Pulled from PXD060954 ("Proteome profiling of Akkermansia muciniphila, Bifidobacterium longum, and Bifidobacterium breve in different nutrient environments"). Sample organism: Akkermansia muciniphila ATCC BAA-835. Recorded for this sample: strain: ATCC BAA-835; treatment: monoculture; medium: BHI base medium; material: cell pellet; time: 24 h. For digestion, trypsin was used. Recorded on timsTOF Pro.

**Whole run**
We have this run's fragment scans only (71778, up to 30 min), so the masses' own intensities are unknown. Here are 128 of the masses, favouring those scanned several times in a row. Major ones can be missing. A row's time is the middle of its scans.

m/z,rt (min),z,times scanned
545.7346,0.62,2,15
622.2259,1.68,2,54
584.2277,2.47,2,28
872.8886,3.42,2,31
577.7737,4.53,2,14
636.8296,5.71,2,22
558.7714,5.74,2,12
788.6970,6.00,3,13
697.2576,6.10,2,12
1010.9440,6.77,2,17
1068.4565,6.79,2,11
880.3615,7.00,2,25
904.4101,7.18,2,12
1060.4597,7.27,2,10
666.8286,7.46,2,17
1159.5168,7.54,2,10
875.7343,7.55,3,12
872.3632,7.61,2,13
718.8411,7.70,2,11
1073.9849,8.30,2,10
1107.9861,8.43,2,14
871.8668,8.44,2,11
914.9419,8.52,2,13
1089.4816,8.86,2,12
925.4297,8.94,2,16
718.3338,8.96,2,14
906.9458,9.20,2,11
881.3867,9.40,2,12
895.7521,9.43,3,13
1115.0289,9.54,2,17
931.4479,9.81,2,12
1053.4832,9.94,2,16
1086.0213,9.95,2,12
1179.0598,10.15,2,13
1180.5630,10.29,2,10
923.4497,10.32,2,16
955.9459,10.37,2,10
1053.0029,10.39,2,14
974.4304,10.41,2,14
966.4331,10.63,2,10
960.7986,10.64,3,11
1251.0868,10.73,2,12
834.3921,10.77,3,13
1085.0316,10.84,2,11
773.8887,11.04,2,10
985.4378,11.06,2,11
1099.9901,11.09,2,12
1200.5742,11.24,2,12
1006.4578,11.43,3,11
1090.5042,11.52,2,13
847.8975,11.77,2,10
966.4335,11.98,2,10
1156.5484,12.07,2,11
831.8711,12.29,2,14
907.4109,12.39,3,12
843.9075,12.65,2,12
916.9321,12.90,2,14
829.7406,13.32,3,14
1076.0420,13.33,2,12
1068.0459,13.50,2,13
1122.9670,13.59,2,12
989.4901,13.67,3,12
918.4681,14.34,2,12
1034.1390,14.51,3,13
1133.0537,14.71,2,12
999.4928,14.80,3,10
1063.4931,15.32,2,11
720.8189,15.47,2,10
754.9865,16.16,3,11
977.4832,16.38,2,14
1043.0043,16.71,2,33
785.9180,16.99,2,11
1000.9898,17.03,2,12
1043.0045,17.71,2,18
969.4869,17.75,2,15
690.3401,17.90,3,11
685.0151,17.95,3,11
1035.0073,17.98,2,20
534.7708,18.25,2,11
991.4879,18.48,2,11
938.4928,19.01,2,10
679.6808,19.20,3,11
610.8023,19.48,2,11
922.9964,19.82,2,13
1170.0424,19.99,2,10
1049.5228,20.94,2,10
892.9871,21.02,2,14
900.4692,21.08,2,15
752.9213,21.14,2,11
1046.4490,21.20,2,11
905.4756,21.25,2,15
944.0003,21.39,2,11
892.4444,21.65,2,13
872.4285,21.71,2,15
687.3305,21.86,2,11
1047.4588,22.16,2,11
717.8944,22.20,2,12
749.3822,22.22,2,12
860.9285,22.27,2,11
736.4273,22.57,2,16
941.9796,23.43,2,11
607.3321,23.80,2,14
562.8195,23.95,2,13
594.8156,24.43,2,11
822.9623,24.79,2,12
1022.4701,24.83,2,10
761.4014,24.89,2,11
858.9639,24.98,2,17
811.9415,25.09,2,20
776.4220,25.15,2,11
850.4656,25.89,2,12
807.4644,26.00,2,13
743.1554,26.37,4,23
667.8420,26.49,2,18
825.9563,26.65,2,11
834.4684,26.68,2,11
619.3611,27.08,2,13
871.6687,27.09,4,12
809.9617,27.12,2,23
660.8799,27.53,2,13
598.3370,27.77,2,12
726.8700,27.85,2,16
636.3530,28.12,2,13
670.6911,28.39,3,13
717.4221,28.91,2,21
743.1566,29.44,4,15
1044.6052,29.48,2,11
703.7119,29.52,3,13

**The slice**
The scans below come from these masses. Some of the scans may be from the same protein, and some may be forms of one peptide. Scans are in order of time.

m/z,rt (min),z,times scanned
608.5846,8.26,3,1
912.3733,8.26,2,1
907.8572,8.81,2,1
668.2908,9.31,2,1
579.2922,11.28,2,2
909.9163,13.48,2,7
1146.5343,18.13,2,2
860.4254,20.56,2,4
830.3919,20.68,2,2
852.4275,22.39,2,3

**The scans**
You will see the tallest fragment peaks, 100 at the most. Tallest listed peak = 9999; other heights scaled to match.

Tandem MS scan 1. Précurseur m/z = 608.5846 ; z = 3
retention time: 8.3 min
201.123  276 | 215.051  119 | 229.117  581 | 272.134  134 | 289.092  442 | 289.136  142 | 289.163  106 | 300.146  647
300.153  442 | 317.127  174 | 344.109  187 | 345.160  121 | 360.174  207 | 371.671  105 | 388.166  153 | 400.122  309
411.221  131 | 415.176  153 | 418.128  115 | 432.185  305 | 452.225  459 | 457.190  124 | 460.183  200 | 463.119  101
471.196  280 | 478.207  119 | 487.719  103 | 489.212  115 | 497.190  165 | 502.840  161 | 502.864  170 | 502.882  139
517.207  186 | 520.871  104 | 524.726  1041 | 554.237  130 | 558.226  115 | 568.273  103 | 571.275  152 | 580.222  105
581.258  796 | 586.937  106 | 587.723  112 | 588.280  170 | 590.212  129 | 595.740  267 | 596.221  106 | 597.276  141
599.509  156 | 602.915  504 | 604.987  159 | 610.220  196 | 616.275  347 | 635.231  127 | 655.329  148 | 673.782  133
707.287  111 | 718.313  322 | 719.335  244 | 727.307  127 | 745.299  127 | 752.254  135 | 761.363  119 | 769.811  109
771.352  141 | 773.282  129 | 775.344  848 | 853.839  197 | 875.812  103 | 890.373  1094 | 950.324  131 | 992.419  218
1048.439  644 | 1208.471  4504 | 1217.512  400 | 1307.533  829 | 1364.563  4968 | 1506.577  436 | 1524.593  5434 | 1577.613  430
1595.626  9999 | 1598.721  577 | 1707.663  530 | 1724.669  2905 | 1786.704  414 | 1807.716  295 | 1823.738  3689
Candidate peptides:
  VEAC(cam)GVC(cam)GTDGHEYNR - 99%
From: Alcohol dehydrogenase zinc-binding domain protein (Amuc_2116, B2UPP7)
Explained peaks: 1595.626 y14, 1524.593 y13, 1364.563 y12, 1208.471 y10, 1823.738 precursor, 1724.669 y15, 890.373 y7, 524.726 y9 2+, 775.344 y6, 1307.533 y11, 581.258 y4, 1048.439 y9, 229.117 b2, 1707.663 y15-NH3, 602.915 precursor-NH3 3+, 452.225 y3, 300.153 b3, 1506.577 y13-H2O, 1577.613 y14-H2O, 616.275 b6, 718.313 y5, 201.123 a2, 595.740 y10-H2O 2+, 460.183 b4, 853.839 y15-H2O 2+, 517.207 b5, 317.127 internal C(cam)GV, 588.280 a6, 388.166 internal AC(cam)GV, 272.134 y2-NH3, 673.782 y12-H2O 2+, 489.212 a5, 289.163 y2, 596.221 y10-NH3 2+

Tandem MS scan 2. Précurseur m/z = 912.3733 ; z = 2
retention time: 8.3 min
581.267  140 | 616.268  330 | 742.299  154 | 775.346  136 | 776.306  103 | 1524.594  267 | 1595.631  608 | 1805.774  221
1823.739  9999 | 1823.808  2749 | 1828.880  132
Same neutral mass as scan 1, at another charge and at about the same time. The peaks in common include scan 1's y4, y6, y13 and y14.
Candidate peptides:
  VEAC(cam)GVC(cam)GTDGHEYNR - 90%
From: Alcohol dehydrogenase zinc-binding domain protein (Amuc_2116, B2UPP7)
Explained peaks: 1823.739 precursor, 1595.631 y14, 1524.594 y13, 581.267 y4, 775.346 y6, 776.306 b7

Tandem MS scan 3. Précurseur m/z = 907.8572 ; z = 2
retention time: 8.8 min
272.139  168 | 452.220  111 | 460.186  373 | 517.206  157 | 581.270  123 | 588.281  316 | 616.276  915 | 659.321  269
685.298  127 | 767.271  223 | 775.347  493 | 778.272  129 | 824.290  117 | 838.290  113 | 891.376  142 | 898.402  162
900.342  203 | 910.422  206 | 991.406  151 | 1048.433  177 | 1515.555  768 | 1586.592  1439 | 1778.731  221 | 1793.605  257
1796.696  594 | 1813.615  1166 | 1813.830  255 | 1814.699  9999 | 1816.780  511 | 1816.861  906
Against scan 1, the neutral mass is about 9.03 Da lighter. Shared peaks include that scan's b4, b5, b6, y3, y4, y6 and y9. Shifted by that mass: that scan's y13 to 1515.555, y14 to 1586.592.
Candidate peptides:
  VEAC(cam)GVC(triox)GTDGHEYNR - 90%
From: Alcohol dehydrogenase zinc-binding domain protein (Amuc_2116, B2UPP7)
Explained peaks: 1814.699 precursor, 1586.592 y14, 616.276 b6, 1515.555 y13, 775.347 y6, 460.186 b4, 588.281 a6, 767.271 b7, 1048.433 y9, 272.139 y2-NH3, 517.206 b5, 991.406 y8, 581.270 y4, 824.290 b8, 452.220 y3

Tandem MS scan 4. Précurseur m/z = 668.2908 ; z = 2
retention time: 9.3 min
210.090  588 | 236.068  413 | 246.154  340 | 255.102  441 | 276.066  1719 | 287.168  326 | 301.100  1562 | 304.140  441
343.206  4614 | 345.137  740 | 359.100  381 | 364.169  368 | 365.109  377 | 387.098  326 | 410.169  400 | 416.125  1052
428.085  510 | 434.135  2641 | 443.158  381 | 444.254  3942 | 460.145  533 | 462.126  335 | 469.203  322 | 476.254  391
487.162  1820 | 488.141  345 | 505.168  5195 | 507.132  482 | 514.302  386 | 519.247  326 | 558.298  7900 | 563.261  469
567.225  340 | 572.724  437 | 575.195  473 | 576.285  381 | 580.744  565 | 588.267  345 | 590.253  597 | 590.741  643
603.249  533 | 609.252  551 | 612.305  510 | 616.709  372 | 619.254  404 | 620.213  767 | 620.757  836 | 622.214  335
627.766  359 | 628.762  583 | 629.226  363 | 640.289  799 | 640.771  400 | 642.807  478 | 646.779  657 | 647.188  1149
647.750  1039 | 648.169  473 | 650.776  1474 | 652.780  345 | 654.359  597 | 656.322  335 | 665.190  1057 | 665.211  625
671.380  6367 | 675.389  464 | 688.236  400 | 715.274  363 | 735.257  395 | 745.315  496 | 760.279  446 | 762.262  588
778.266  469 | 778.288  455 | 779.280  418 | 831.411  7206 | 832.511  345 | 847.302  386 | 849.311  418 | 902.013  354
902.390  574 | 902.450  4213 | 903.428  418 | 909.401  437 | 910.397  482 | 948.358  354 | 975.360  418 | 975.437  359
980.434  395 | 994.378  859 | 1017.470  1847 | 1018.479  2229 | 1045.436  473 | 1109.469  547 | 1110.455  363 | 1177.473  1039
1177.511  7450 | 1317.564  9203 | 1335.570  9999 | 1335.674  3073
Candidate peptides:
  GTC(cam)DAC(cam)LNTPAR - 99%
From: Alcohol dehydrogenase zinc-binding domain protein (Amuc_2116, B2UPP7)
Explained peaks: 1335.570 precursor, 558.298 y5, 1177.511 y10, 831.411 y7, 671.380 y6, 505.168 b5, 343.206 y3, 902.450 y8, 444.254 y4, 434.135 b4, 1018.479 y9 isotope, 1017.470 y9, 487.162 b5-H2O, 276.066 internal C(cam)D, 301.100 b3-H2O, 647.188 b6-H2O, 416.125 b4-H2O, 665.211 b6, 654.359 y6-NH3, 580.744 y10-NH3 2+, 507.132 internal C(cam)DAC(cam), 778.288 b7, 760.279 b7-H2O, 975.360 b9-H2O, 246.154 y2

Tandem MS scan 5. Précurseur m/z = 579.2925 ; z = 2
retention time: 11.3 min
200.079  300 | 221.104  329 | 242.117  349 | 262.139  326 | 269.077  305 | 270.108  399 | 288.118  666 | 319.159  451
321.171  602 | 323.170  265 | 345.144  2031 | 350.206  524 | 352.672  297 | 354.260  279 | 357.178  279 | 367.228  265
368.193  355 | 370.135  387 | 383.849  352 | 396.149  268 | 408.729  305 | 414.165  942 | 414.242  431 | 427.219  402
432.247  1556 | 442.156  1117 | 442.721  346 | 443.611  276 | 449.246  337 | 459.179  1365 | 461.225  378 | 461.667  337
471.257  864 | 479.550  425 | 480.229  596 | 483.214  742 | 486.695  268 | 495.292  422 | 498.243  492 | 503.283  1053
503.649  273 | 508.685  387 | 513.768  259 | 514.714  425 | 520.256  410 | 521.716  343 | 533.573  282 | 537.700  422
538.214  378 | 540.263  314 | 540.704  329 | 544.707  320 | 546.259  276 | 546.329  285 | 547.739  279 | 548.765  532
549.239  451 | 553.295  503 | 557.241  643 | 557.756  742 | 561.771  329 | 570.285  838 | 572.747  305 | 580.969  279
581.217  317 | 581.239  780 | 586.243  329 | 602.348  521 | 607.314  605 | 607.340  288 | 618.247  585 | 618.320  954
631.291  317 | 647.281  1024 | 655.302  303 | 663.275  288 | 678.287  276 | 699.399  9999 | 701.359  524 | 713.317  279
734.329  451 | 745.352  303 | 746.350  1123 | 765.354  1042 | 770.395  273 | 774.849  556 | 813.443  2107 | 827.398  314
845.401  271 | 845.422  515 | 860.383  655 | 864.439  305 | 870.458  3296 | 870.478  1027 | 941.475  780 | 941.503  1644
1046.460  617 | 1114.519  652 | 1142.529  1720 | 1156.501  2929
Candidate peptides:
  DTAGNPVALGDK - 99%
From: Alcohol dehydrogenase zinc-binding domain protein (Amuc_2116, B2UPP7)
Explained peaks: 699.399 y7, 813.443 y8, 345.144 b4, 941.503 y10, 432.247 y4, 459.179 b5, 442.156 b5-NH3, 503.283 y5, 870.478 y9, 471.257 y10 2+, 570.285 precursor-H2O 2+, 288.118 b3, 350.206 y7 2+, 602.348 y6, 553.295 internal PVALGD, 319.159 y3, 414.242 y4-H2O, 427.219 y9-NH3 2+, 270.108 b3-H2O, 368.193 internal GNPV, 262.139 y2, 655.302 b7, 357.178 internal ALGD

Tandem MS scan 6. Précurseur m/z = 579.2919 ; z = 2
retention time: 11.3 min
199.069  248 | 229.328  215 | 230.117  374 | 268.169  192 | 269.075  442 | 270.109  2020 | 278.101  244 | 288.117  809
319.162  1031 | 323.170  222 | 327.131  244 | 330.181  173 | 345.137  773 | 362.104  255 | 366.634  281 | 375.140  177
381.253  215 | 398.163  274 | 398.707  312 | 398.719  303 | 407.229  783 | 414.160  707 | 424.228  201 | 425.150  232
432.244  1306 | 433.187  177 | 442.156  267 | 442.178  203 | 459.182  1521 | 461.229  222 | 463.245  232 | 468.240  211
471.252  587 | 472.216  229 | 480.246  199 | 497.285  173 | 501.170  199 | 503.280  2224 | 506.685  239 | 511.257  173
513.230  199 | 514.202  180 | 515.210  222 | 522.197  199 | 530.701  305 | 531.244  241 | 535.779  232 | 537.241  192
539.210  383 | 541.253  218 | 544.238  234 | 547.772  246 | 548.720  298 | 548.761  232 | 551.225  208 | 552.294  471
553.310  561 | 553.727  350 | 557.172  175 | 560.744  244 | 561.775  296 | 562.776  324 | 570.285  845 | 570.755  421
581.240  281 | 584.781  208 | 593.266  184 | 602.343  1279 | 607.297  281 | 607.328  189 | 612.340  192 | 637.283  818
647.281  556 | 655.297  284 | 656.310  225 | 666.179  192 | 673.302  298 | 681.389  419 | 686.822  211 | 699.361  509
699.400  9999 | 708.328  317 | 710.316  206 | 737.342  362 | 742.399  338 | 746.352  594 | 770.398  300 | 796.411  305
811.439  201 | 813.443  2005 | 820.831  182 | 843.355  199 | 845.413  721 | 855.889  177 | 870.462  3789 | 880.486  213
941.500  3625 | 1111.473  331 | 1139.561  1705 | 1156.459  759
Same precursor as scan 5 and at about the same time. Recurring here: that scan's y4, y5, y6, y7, y8, y9, y10 and y10 2+.
Candidate peptides:
  DTAGNPVALGDK - 99%
From: Alcohol dehydrogenase zinc-binding domain protein (Amuc_2116, B2UPP7)
Explained peaks: 699.400 y7, 870.462 y9, 941.500 y10, 503.280 y5, 270.109 b3-H2O, 813.443 y8, 459.182 b5, 432.244 y4, 602.343 y6, 319.162 y3, 570.285 precursor-H2O 2+, 637.283 b7-H2O, 288.117 b3, 407.229 y8 2+, 345.137 b4, 471.252 y10 2+, 681.389 y7-H2O, 539.210 b6-NH3, 708.328 b8-H2O, 398.707 y8-NH3 2+, 796.411 y8-NH3, 655.297 b7, 442.156 b5-NH3, 199.069 b2-H2O, 327.131 b4-H2O

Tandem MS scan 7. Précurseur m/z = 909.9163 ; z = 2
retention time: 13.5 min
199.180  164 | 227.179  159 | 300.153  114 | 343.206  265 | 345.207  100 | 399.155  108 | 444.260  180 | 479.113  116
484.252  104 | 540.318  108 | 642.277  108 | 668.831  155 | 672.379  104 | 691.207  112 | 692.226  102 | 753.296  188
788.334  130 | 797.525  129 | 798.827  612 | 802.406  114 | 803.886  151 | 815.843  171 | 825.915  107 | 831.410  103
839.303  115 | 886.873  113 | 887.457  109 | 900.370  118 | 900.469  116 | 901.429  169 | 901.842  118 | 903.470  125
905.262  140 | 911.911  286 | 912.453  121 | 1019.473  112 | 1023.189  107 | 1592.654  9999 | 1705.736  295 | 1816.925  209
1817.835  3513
Candidate peptides:
  IIPC(cam)GTC(cam)DAC(cam)LNTPAR - 45%
From: Alcohol dehydrogenase zinc-binding domain protein (Amuc_2116, B2UPP7), if the peptide is right
Explained peaks: 1592.654 y14, 1705.736 y15, 343.206 y3, 444.260 y4, 199.180 a2, 227.179 b2, 788.334 y14-NH3 2+, 484.252 b4, 831.410 y7

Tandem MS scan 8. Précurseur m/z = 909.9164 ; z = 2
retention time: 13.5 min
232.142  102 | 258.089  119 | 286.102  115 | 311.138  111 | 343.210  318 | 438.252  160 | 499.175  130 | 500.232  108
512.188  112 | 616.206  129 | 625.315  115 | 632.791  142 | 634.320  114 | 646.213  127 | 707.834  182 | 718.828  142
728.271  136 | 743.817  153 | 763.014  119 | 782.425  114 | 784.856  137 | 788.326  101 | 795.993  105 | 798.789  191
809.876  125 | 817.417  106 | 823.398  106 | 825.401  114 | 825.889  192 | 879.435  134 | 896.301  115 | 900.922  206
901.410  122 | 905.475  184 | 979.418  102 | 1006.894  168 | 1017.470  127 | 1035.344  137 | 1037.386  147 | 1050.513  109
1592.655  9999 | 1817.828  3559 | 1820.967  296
Candidate peptides: unknown

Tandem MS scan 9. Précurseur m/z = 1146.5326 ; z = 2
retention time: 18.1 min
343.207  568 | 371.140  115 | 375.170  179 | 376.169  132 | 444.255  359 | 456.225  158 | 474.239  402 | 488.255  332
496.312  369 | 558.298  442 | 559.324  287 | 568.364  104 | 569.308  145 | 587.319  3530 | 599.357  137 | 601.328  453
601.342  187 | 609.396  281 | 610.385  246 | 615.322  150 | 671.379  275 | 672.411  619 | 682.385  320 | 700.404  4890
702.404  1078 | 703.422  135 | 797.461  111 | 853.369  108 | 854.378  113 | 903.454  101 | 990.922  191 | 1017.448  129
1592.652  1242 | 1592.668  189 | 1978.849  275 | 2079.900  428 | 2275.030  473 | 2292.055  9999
Compared with scan 4, this peptide measures about 956.48 Da heavier. Shared peaks include that scan's y3, y4, y5 and y6.
Candidate peptides:
  IVTC(cam)IIPC(cam)GTC(cam)DAC(cam)LNTPAR - 99%
From: Alcohol dehydrogenase zinc-binding domain protein (Amuc_2116, B2UPP7)
Explained peaks: 2292.055 precursor, 700.404 b6, 587.319 b5, 672.411 a6, 343.207 y3, 558.298 y5, 2079.900 y18, 474.239 b4, 444.255 y4, 488.255 internal TC(cam)II, 682.385 b6-H2O, 559.324 a5, 1978.849 y17, 671.379 y6, 1592.668 y14, 375.170 internal TC(cam)I, 456.225 b4-H2O, 569.308 b5-H2O, 797.461 b7, 853.369 y15 2+

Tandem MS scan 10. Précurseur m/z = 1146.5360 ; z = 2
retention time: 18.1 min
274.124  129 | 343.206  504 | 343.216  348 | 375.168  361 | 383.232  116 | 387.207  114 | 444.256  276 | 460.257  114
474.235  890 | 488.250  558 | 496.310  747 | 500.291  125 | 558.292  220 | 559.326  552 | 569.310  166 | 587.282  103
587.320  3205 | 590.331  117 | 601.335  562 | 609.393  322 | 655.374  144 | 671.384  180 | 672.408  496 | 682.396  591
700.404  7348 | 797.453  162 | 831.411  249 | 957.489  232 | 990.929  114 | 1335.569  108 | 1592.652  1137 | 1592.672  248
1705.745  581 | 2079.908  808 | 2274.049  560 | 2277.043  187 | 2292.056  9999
The same precursor as scan 9 and at about the same time. Shared peaks include that scan's b6, b7, y3, y4, y5, y6, y14 and y18.
Candidate peptides:
  IVTC(cam)IIPC(cam)GTC(cam)DAC(cam)LNTPAR - 99%
From: Alcohol dehydrogenase zinc-binding domain protein (Amuc_2116, B2UPP7)
Explained peaks: 2292.056 precursor, 700.404 b6, 587.320 b5, 1592.652 y14, 474.235 b4, 2079.908 y18, 682.396 b6-H2O, 1705.745 y15, 488.250 internal TC(cam)II, 559.326 a5, 343.206 y3, 672.408 a6, 375.168 internal TC(cam)I, 444.256 y4, 831.411 y7, 957.489 b8, 558.292 y5, 671.384 y6, 569.310 b5-H2O, 797.453 b7, 387.207 internal C(cam)II, 1335.569 y12

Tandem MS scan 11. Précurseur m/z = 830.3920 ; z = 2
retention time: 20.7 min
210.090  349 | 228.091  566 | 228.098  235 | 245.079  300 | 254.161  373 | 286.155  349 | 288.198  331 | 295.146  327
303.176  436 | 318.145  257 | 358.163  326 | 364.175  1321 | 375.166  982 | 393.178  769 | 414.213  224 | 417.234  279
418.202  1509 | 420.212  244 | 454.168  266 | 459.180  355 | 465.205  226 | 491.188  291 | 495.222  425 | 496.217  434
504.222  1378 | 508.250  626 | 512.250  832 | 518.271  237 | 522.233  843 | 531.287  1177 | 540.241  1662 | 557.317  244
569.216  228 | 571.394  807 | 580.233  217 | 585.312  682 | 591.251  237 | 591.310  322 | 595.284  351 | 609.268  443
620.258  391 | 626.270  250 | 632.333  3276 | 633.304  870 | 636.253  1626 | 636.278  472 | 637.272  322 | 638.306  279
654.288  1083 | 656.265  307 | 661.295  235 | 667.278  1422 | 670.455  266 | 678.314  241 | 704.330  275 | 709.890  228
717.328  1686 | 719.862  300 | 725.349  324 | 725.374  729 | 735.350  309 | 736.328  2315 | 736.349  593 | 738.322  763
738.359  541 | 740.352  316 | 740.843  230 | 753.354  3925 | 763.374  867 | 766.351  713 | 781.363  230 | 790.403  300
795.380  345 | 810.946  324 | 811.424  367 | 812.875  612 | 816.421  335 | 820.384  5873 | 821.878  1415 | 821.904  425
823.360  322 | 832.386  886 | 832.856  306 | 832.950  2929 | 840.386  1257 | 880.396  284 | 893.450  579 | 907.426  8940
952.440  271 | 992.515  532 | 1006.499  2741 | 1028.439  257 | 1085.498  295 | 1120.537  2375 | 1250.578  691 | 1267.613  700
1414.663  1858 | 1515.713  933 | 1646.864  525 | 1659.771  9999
Candidate peptides:
  GSTFFNVSGMTLDQR - 99%
From: Alcohol dehydrogenase zinc-binding domain protein (Amuc_2116, B2UPP7)
Explained peaks: 1659.771 precursor, 907.426 y8, 820.384 y7, 753.354 b7, 632.333 y5, 1006.499 y9, 1120.537 y10, 736.328 b7-NH3, 1414.663 y12, 540.241 b5, 418.202 y3, 821.878 precursor-NH3 2+, 840.386 b8, 531.287 y4, 654.288 b6, 375.166 b4-H2O, 1515.713 y13, 763.374 y6, 522.233 b5-H2O, 512.250 a5, 393.178 b4, 1267.613 y11, 1250.578 y11-NH3, 508.250 internal FFNV, 636.278 b6-H2O, 303.176 y2, 286.155 y2-NH3, 295.146 internal FF, 823.360 b8-NH3, 735.350 b7-H2O, 1028.439 b10, 228.098 b3-H2O

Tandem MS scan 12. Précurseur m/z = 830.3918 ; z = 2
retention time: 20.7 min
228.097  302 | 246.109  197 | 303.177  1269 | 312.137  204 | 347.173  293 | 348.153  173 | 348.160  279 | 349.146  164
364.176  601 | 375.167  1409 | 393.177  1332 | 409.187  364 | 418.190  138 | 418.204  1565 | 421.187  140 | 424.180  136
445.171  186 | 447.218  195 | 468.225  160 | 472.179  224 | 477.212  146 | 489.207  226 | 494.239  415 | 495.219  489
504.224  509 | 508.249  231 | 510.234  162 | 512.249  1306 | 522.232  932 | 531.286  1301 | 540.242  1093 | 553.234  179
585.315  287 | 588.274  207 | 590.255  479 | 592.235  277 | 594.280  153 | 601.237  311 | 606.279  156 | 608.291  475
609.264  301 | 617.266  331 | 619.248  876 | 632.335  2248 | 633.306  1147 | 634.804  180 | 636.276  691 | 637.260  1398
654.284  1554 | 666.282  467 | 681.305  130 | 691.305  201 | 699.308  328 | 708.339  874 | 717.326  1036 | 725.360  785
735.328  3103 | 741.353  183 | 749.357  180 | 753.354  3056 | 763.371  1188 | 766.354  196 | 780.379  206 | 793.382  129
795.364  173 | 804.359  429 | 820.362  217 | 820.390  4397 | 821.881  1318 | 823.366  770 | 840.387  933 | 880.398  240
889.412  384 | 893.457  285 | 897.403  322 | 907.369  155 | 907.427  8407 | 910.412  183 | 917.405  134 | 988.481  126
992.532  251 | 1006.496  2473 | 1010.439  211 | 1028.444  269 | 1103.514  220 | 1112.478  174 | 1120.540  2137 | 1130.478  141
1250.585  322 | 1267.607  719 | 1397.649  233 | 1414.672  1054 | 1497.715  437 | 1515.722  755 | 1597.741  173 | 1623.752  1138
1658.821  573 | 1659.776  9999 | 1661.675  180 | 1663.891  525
Same precursor as scan 11 and at about the same time. The peaks in common include scan 11's y6, y7, y8, y9, y10, y11, y12 and y13.
Candidate peptides:
  GSTFFNVSGMTLDQR - 99%
From: Alcohol dehydrogenase zinc-binding domain protein (Amuc_2116, B2UPP7)
Explained peaks: 1659.776 precursor, 907.427 y8, 820.390 y7, 753.354 b7, 1006.496 y9, 632.335 y5, 1120.540 y10, 418.204 y3, 654.284 b6, 375.167 b4-H2O, 637.260 b6-NH3, 393.177 b4, 821.881 precursor-NH3 2+, 512.249 a5, 531.286 y4, 303.177 y2, 763.371 y6, 540.242 b5, 1414.672 y12, 840.387 b8, 522.232 b5-H2O, 725.360 a7, 823.366 b8-NH3, 1515.722 y13, 1267.607 y11, 636.276 b6-H2O, 1497.715 y13-H2O, 889.412 y8-H2O, 409.187 internal FFN, 897.403 b9, 1250.585 y11-NH3, 228.097 b3-H2O, 1028.444 b10, 1397.649 y12-NH3, 1103.514 y10-NH3, 1010.439 b10-H2O, 246.109 b3, 749.357 y13-H2O 2+, 1112.478 b11-NH3, 510.234 internal TFFN, 988.481 y9-H2O

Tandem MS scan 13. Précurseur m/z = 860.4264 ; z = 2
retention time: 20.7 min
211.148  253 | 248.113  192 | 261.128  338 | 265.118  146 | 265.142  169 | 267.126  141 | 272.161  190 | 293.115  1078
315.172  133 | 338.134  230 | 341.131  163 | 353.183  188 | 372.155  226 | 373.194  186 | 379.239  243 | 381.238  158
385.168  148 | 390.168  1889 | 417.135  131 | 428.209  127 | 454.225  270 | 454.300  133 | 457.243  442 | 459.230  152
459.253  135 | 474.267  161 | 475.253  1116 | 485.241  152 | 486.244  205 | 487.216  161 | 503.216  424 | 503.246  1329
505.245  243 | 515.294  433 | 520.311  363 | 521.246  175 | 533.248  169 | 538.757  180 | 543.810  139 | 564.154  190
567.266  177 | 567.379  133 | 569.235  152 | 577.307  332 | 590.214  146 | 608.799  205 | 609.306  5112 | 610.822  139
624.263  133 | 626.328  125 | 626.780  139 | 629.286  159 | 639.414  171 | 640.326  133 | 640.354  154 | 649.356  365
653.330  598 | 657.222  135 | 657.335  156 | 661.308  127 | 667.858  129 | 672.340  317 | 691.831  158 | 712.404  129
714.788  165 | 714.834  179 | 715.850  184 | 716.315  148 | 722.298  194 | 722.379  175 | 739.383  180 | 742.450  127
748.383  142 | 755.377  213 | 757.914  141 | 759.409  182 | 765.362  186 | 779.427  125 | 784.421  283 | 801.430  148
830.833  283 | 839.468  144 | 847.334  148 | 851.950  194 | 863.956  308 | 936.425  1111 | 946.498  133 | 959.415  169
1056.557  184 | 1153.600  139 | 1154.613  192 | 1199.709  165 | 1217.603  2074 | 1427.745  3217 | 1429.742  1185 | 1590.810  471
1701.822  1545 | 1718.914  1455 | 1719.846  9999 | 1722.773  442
Candidate peptides:
  EYPIPAIGDDEM(ox)LIK - 99%
From: Alcohol dehydrogenase zinc-binding domain protein (Amuc_2116, B2UPP7)
Explained peaks: 1719.846 precursor, 609.306 y11 2+, 1427.745 y13, 1217.603 y11, 390.168 b3, 503.246 b4, 475.253 a4, 936.425 y8, 293.115 b2, 653.330 b6-H2O, 1590.810 y14, 649.356 y5, 520.311 y4, 577.307 y11-CH4SO 2+, 784.421 b7, 454.225 internal PAIGD, 372.155 b3-H2O, 1154.613 y11-CH4SO isotope, 1056.557 y10-CH4SO, 657.335 y12-NH3 2+, 485.241 b4-H2O, 265.118 a2, 1153.600 y11-CH4SO

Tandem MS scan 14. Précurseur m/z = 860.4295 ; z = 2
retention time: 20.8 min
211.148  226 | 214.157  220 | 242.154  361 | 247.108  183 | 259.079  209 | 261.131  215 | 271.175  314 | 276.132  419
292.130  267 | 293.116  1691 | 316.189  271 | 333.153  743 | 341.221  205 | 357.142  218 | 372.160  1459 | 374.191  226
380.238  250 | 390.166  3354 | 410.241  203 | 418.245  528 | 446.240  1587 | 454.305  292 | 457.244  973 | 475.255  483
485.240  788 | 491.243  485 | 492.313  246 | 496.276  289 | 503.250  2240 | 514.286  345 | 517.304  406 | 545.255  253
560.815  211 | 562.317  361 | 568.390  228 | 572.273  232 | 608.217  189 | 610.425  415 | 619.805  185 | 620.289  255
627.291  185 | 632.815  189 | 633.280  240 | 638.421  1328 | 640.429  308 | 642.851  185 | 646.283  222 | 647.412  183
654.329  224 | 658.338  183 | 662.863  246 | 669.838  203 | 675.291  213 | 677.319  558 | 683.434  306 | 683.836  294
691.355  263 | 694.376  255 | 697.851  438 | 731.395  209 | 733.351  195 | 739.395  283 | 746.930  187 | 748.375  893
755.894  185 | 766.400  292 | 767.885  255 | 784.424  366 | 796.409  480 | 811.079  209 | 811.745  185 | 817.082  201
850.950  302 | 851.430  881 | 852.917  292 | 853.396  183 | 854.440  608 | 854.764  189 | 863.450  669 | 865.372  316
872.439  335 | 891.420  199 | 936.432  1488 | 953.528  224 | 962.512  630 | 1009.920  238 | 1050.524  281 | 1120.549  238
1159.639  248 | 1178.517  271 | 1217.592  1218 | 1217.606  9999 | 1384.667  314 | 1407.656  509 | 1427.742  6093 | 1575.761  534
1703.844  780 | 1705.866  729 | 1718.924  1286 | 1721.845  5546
The same precursor as scan 13 and at about the same time. Recurring here: that scan's b2, b3, b4, b7, y8, y11 and y13.
Candidate peptides:
  EYPIPAIGDDEM(ox)LIK - 90%
From: Alcohol dehydrogenase zinc-binding domain protein (Amuc_2116, B2UPP7)
Explained peaks: 1217.606 y11, 1427.742 y13, 390.166 b3, 503.250 b4, 293.116 b2, 936.432 y8, 372.160 b3-H2O, 851.430 precursor-H2O 2+, 485.240 b4-H2O, 475.255 a4, 784.424 b7, 872.439 y8-CH4SO, 1120.549 y10
Another precursor seems to contribute: LGTIEGSVTLGENTTVK/2 at m/z 859.96, with 514.286 b5, 562.317 y5, 658.338 b7, 962.512 y9

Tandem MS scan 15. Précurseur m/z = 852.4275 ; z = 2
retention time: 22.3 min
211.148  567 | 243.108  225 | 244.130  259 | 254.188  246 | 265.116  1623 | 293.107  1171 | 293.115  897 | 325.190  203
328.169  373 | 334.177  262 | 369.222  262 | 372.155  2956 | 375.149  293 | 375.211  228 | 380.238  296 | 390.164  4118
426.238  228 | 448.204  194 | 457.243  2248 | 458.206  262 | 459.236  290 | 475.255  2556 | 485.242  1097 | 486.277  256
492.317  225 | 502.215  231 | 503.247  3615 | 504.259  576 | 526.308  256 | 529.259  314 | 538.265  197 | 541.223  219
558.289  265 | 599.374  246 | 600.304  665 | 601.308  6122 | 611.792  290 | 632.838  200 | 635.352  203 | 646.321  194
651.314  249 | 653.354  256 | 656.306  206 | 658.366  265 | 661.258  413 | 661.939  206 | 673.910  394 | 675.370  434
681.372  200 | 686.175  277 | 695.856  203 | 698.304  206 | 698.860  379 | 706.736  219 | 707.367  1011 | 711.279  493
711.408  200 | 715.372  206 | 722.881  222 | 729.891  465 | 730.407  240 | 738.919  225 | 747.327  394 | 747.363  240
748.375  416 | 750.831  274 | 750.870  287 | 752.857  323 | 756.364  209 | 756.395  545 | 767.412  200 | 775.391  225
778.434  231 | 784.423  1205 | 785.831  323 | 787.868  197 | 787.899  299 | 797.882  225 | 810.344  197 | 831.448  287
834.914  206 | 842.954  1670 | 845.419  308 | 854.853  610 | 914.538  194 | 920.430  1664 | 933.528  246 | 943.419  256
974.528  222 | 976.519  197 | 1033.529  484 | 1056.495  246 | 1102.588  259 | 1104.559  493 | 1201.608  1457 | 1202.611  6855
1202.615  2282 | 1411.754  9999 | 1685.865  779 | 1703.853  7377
Relative to scan 13, this peptide measures about 16.00 Da lighter. The peaks in common include scan 13's b2, b3, b4 and b7. Moved by the same mass, divided by the ion's charge: that scan's y8 to 920.430, y11 to 1201.608, y11 2+ to 601.308, y13 to 1411.754.
Candidate peptides:
  EYPIPAIGDDEMLIK - 99%
From: Alcohol dehydrogenase zinc-binding domain protein (Amuc_2116, B2UPP7)
Explained peaks: 1411.754 y13, 1703.853 precursor, 601.308 y11 2+, 390.164 b3, 503.247 b4, 372.155 b3-H2O, 475.255 a4, 920.430 y8, 265.116 a2, 1201.608 y11, 784.423 b7, 485.242 b4-H2O, 293.115 b2, 600.304 b5, 1104.559 y10, 1033.529 y9, 845.419 y7-H2O, 787.899 y14 2+, 492.317 internal PIPAI

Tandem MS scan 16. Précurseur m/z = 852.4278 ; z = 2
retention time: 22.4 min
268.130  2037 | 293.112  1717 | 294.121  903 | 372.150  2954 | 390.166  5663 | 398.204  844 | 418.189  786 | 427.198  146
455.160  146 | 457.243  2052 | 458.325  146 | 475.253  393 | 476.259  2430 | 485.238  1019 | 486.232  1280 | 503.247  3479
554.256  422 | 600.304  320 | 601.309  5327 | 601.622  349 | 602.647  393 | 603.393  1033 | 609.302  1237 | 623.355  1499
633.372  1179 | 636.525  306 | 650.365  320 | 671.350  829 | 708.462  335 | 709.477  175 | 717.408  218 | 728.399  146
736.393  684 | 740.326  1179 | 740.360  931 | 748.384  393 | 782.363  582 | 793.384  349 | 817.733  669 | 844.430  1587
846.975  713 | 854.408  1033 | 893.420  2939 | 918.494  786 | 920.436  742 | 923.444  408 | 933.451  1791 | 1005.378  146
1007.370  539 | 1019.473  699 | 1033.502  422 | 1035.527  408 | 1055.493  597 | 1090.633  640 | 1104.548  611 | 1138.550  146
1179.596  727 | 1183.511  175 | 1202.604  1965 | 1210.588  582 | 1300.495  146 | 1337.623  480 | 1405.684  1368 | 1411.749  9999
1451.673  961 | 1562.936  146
The same precursor as scan 15 and at about the same time. Recurring here: that scan's b2, b3, b4, b5, y8, y10, y11 2+ and y13.
Candidate peptides:
  EYPIPAIGDDEMLIK - 99%
From: Alcohol dehydrogenase zinc-binding domain protein (Amuc_2116, B2UPP7)
Explained peaks: 1411.749 y13, 390.166 b3, 601.309 y11 2+, 503.247 b4, 372.150 b3-H2O, 293.112 b2, 633.372 y5, 485.238 b4-H2O, 671.350 b6, 920.436 y8, 1104.548 y10, 475.253 a4, 748.384 y6, 600.304 b5

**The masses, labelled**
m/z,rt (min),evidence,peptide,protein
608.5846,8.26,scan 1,VEAC(cam)GVC(cam)GTDGHEYNR,Alcohol dehydrogenase zinc-binding domain protein (B2UPP7)
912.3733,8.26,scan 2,VEAC(cam)GVC(cam)GTDGHEYNR,Alcohol dehydrogenase zinc-binding domain protein (B2UPP7)
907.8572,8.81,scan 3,VEAC(cam)GVC(triox)GTDGHEYNR,Alcohol dehydrogenase zinc-binding domain protein (B2UPP7)
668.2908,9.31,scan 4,GTC(cam)DAC(cam)LNTPAR,Alcohol dehydrogenase zinc-binding domain protein (B2UPP7)
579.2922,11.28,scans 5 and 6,DTAGNPVALGDK,Alcohol dehydrogenase zinc-binding domain protein (B2UPP7)
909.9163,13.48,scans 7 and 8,IIPC(cam)GTC(cam)DAC(cam)LNTPAR (only a guess),"Alcohol dehydrogenase zinc-binding domain protein (B2UPP7), if the peptide is right"
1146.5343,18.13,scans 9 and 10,IVTC(cam)IIPC(cam)GTC(cam)DAC(cam)LNTPAR,Alcohol dehydrogenase zinc-binding domain protein (B2UPP7)
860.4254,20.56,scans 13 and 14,EYPIPAIGDDEM(ox)LIK,Alcohol dehydrogenase zinc-binding domain protein (B2UPP7)
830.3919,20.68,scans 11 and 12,GSTFFNVSGMTLDQR,Alcohol dehydrogenase zinc-binding domain protein (B2UPP7)
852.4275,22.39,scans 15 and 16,EYPIPAIGDDEMLIK,Alcohol dehydrogenase zinc-binding domain protein (B2UPP7)

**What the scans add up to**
- Scans 1, 2, 3, 4, 5, 6, 9, 10, 11, 12, 13, 14, 15 and 16: 6 peptides of Alcohol dehydrogenase zinc-binding domain protein (Amuc_2116, B2UPP7). These scans cover residues 20-50, 78-109 and 142-156 of its 373 residues. Scan 7 may belong here too.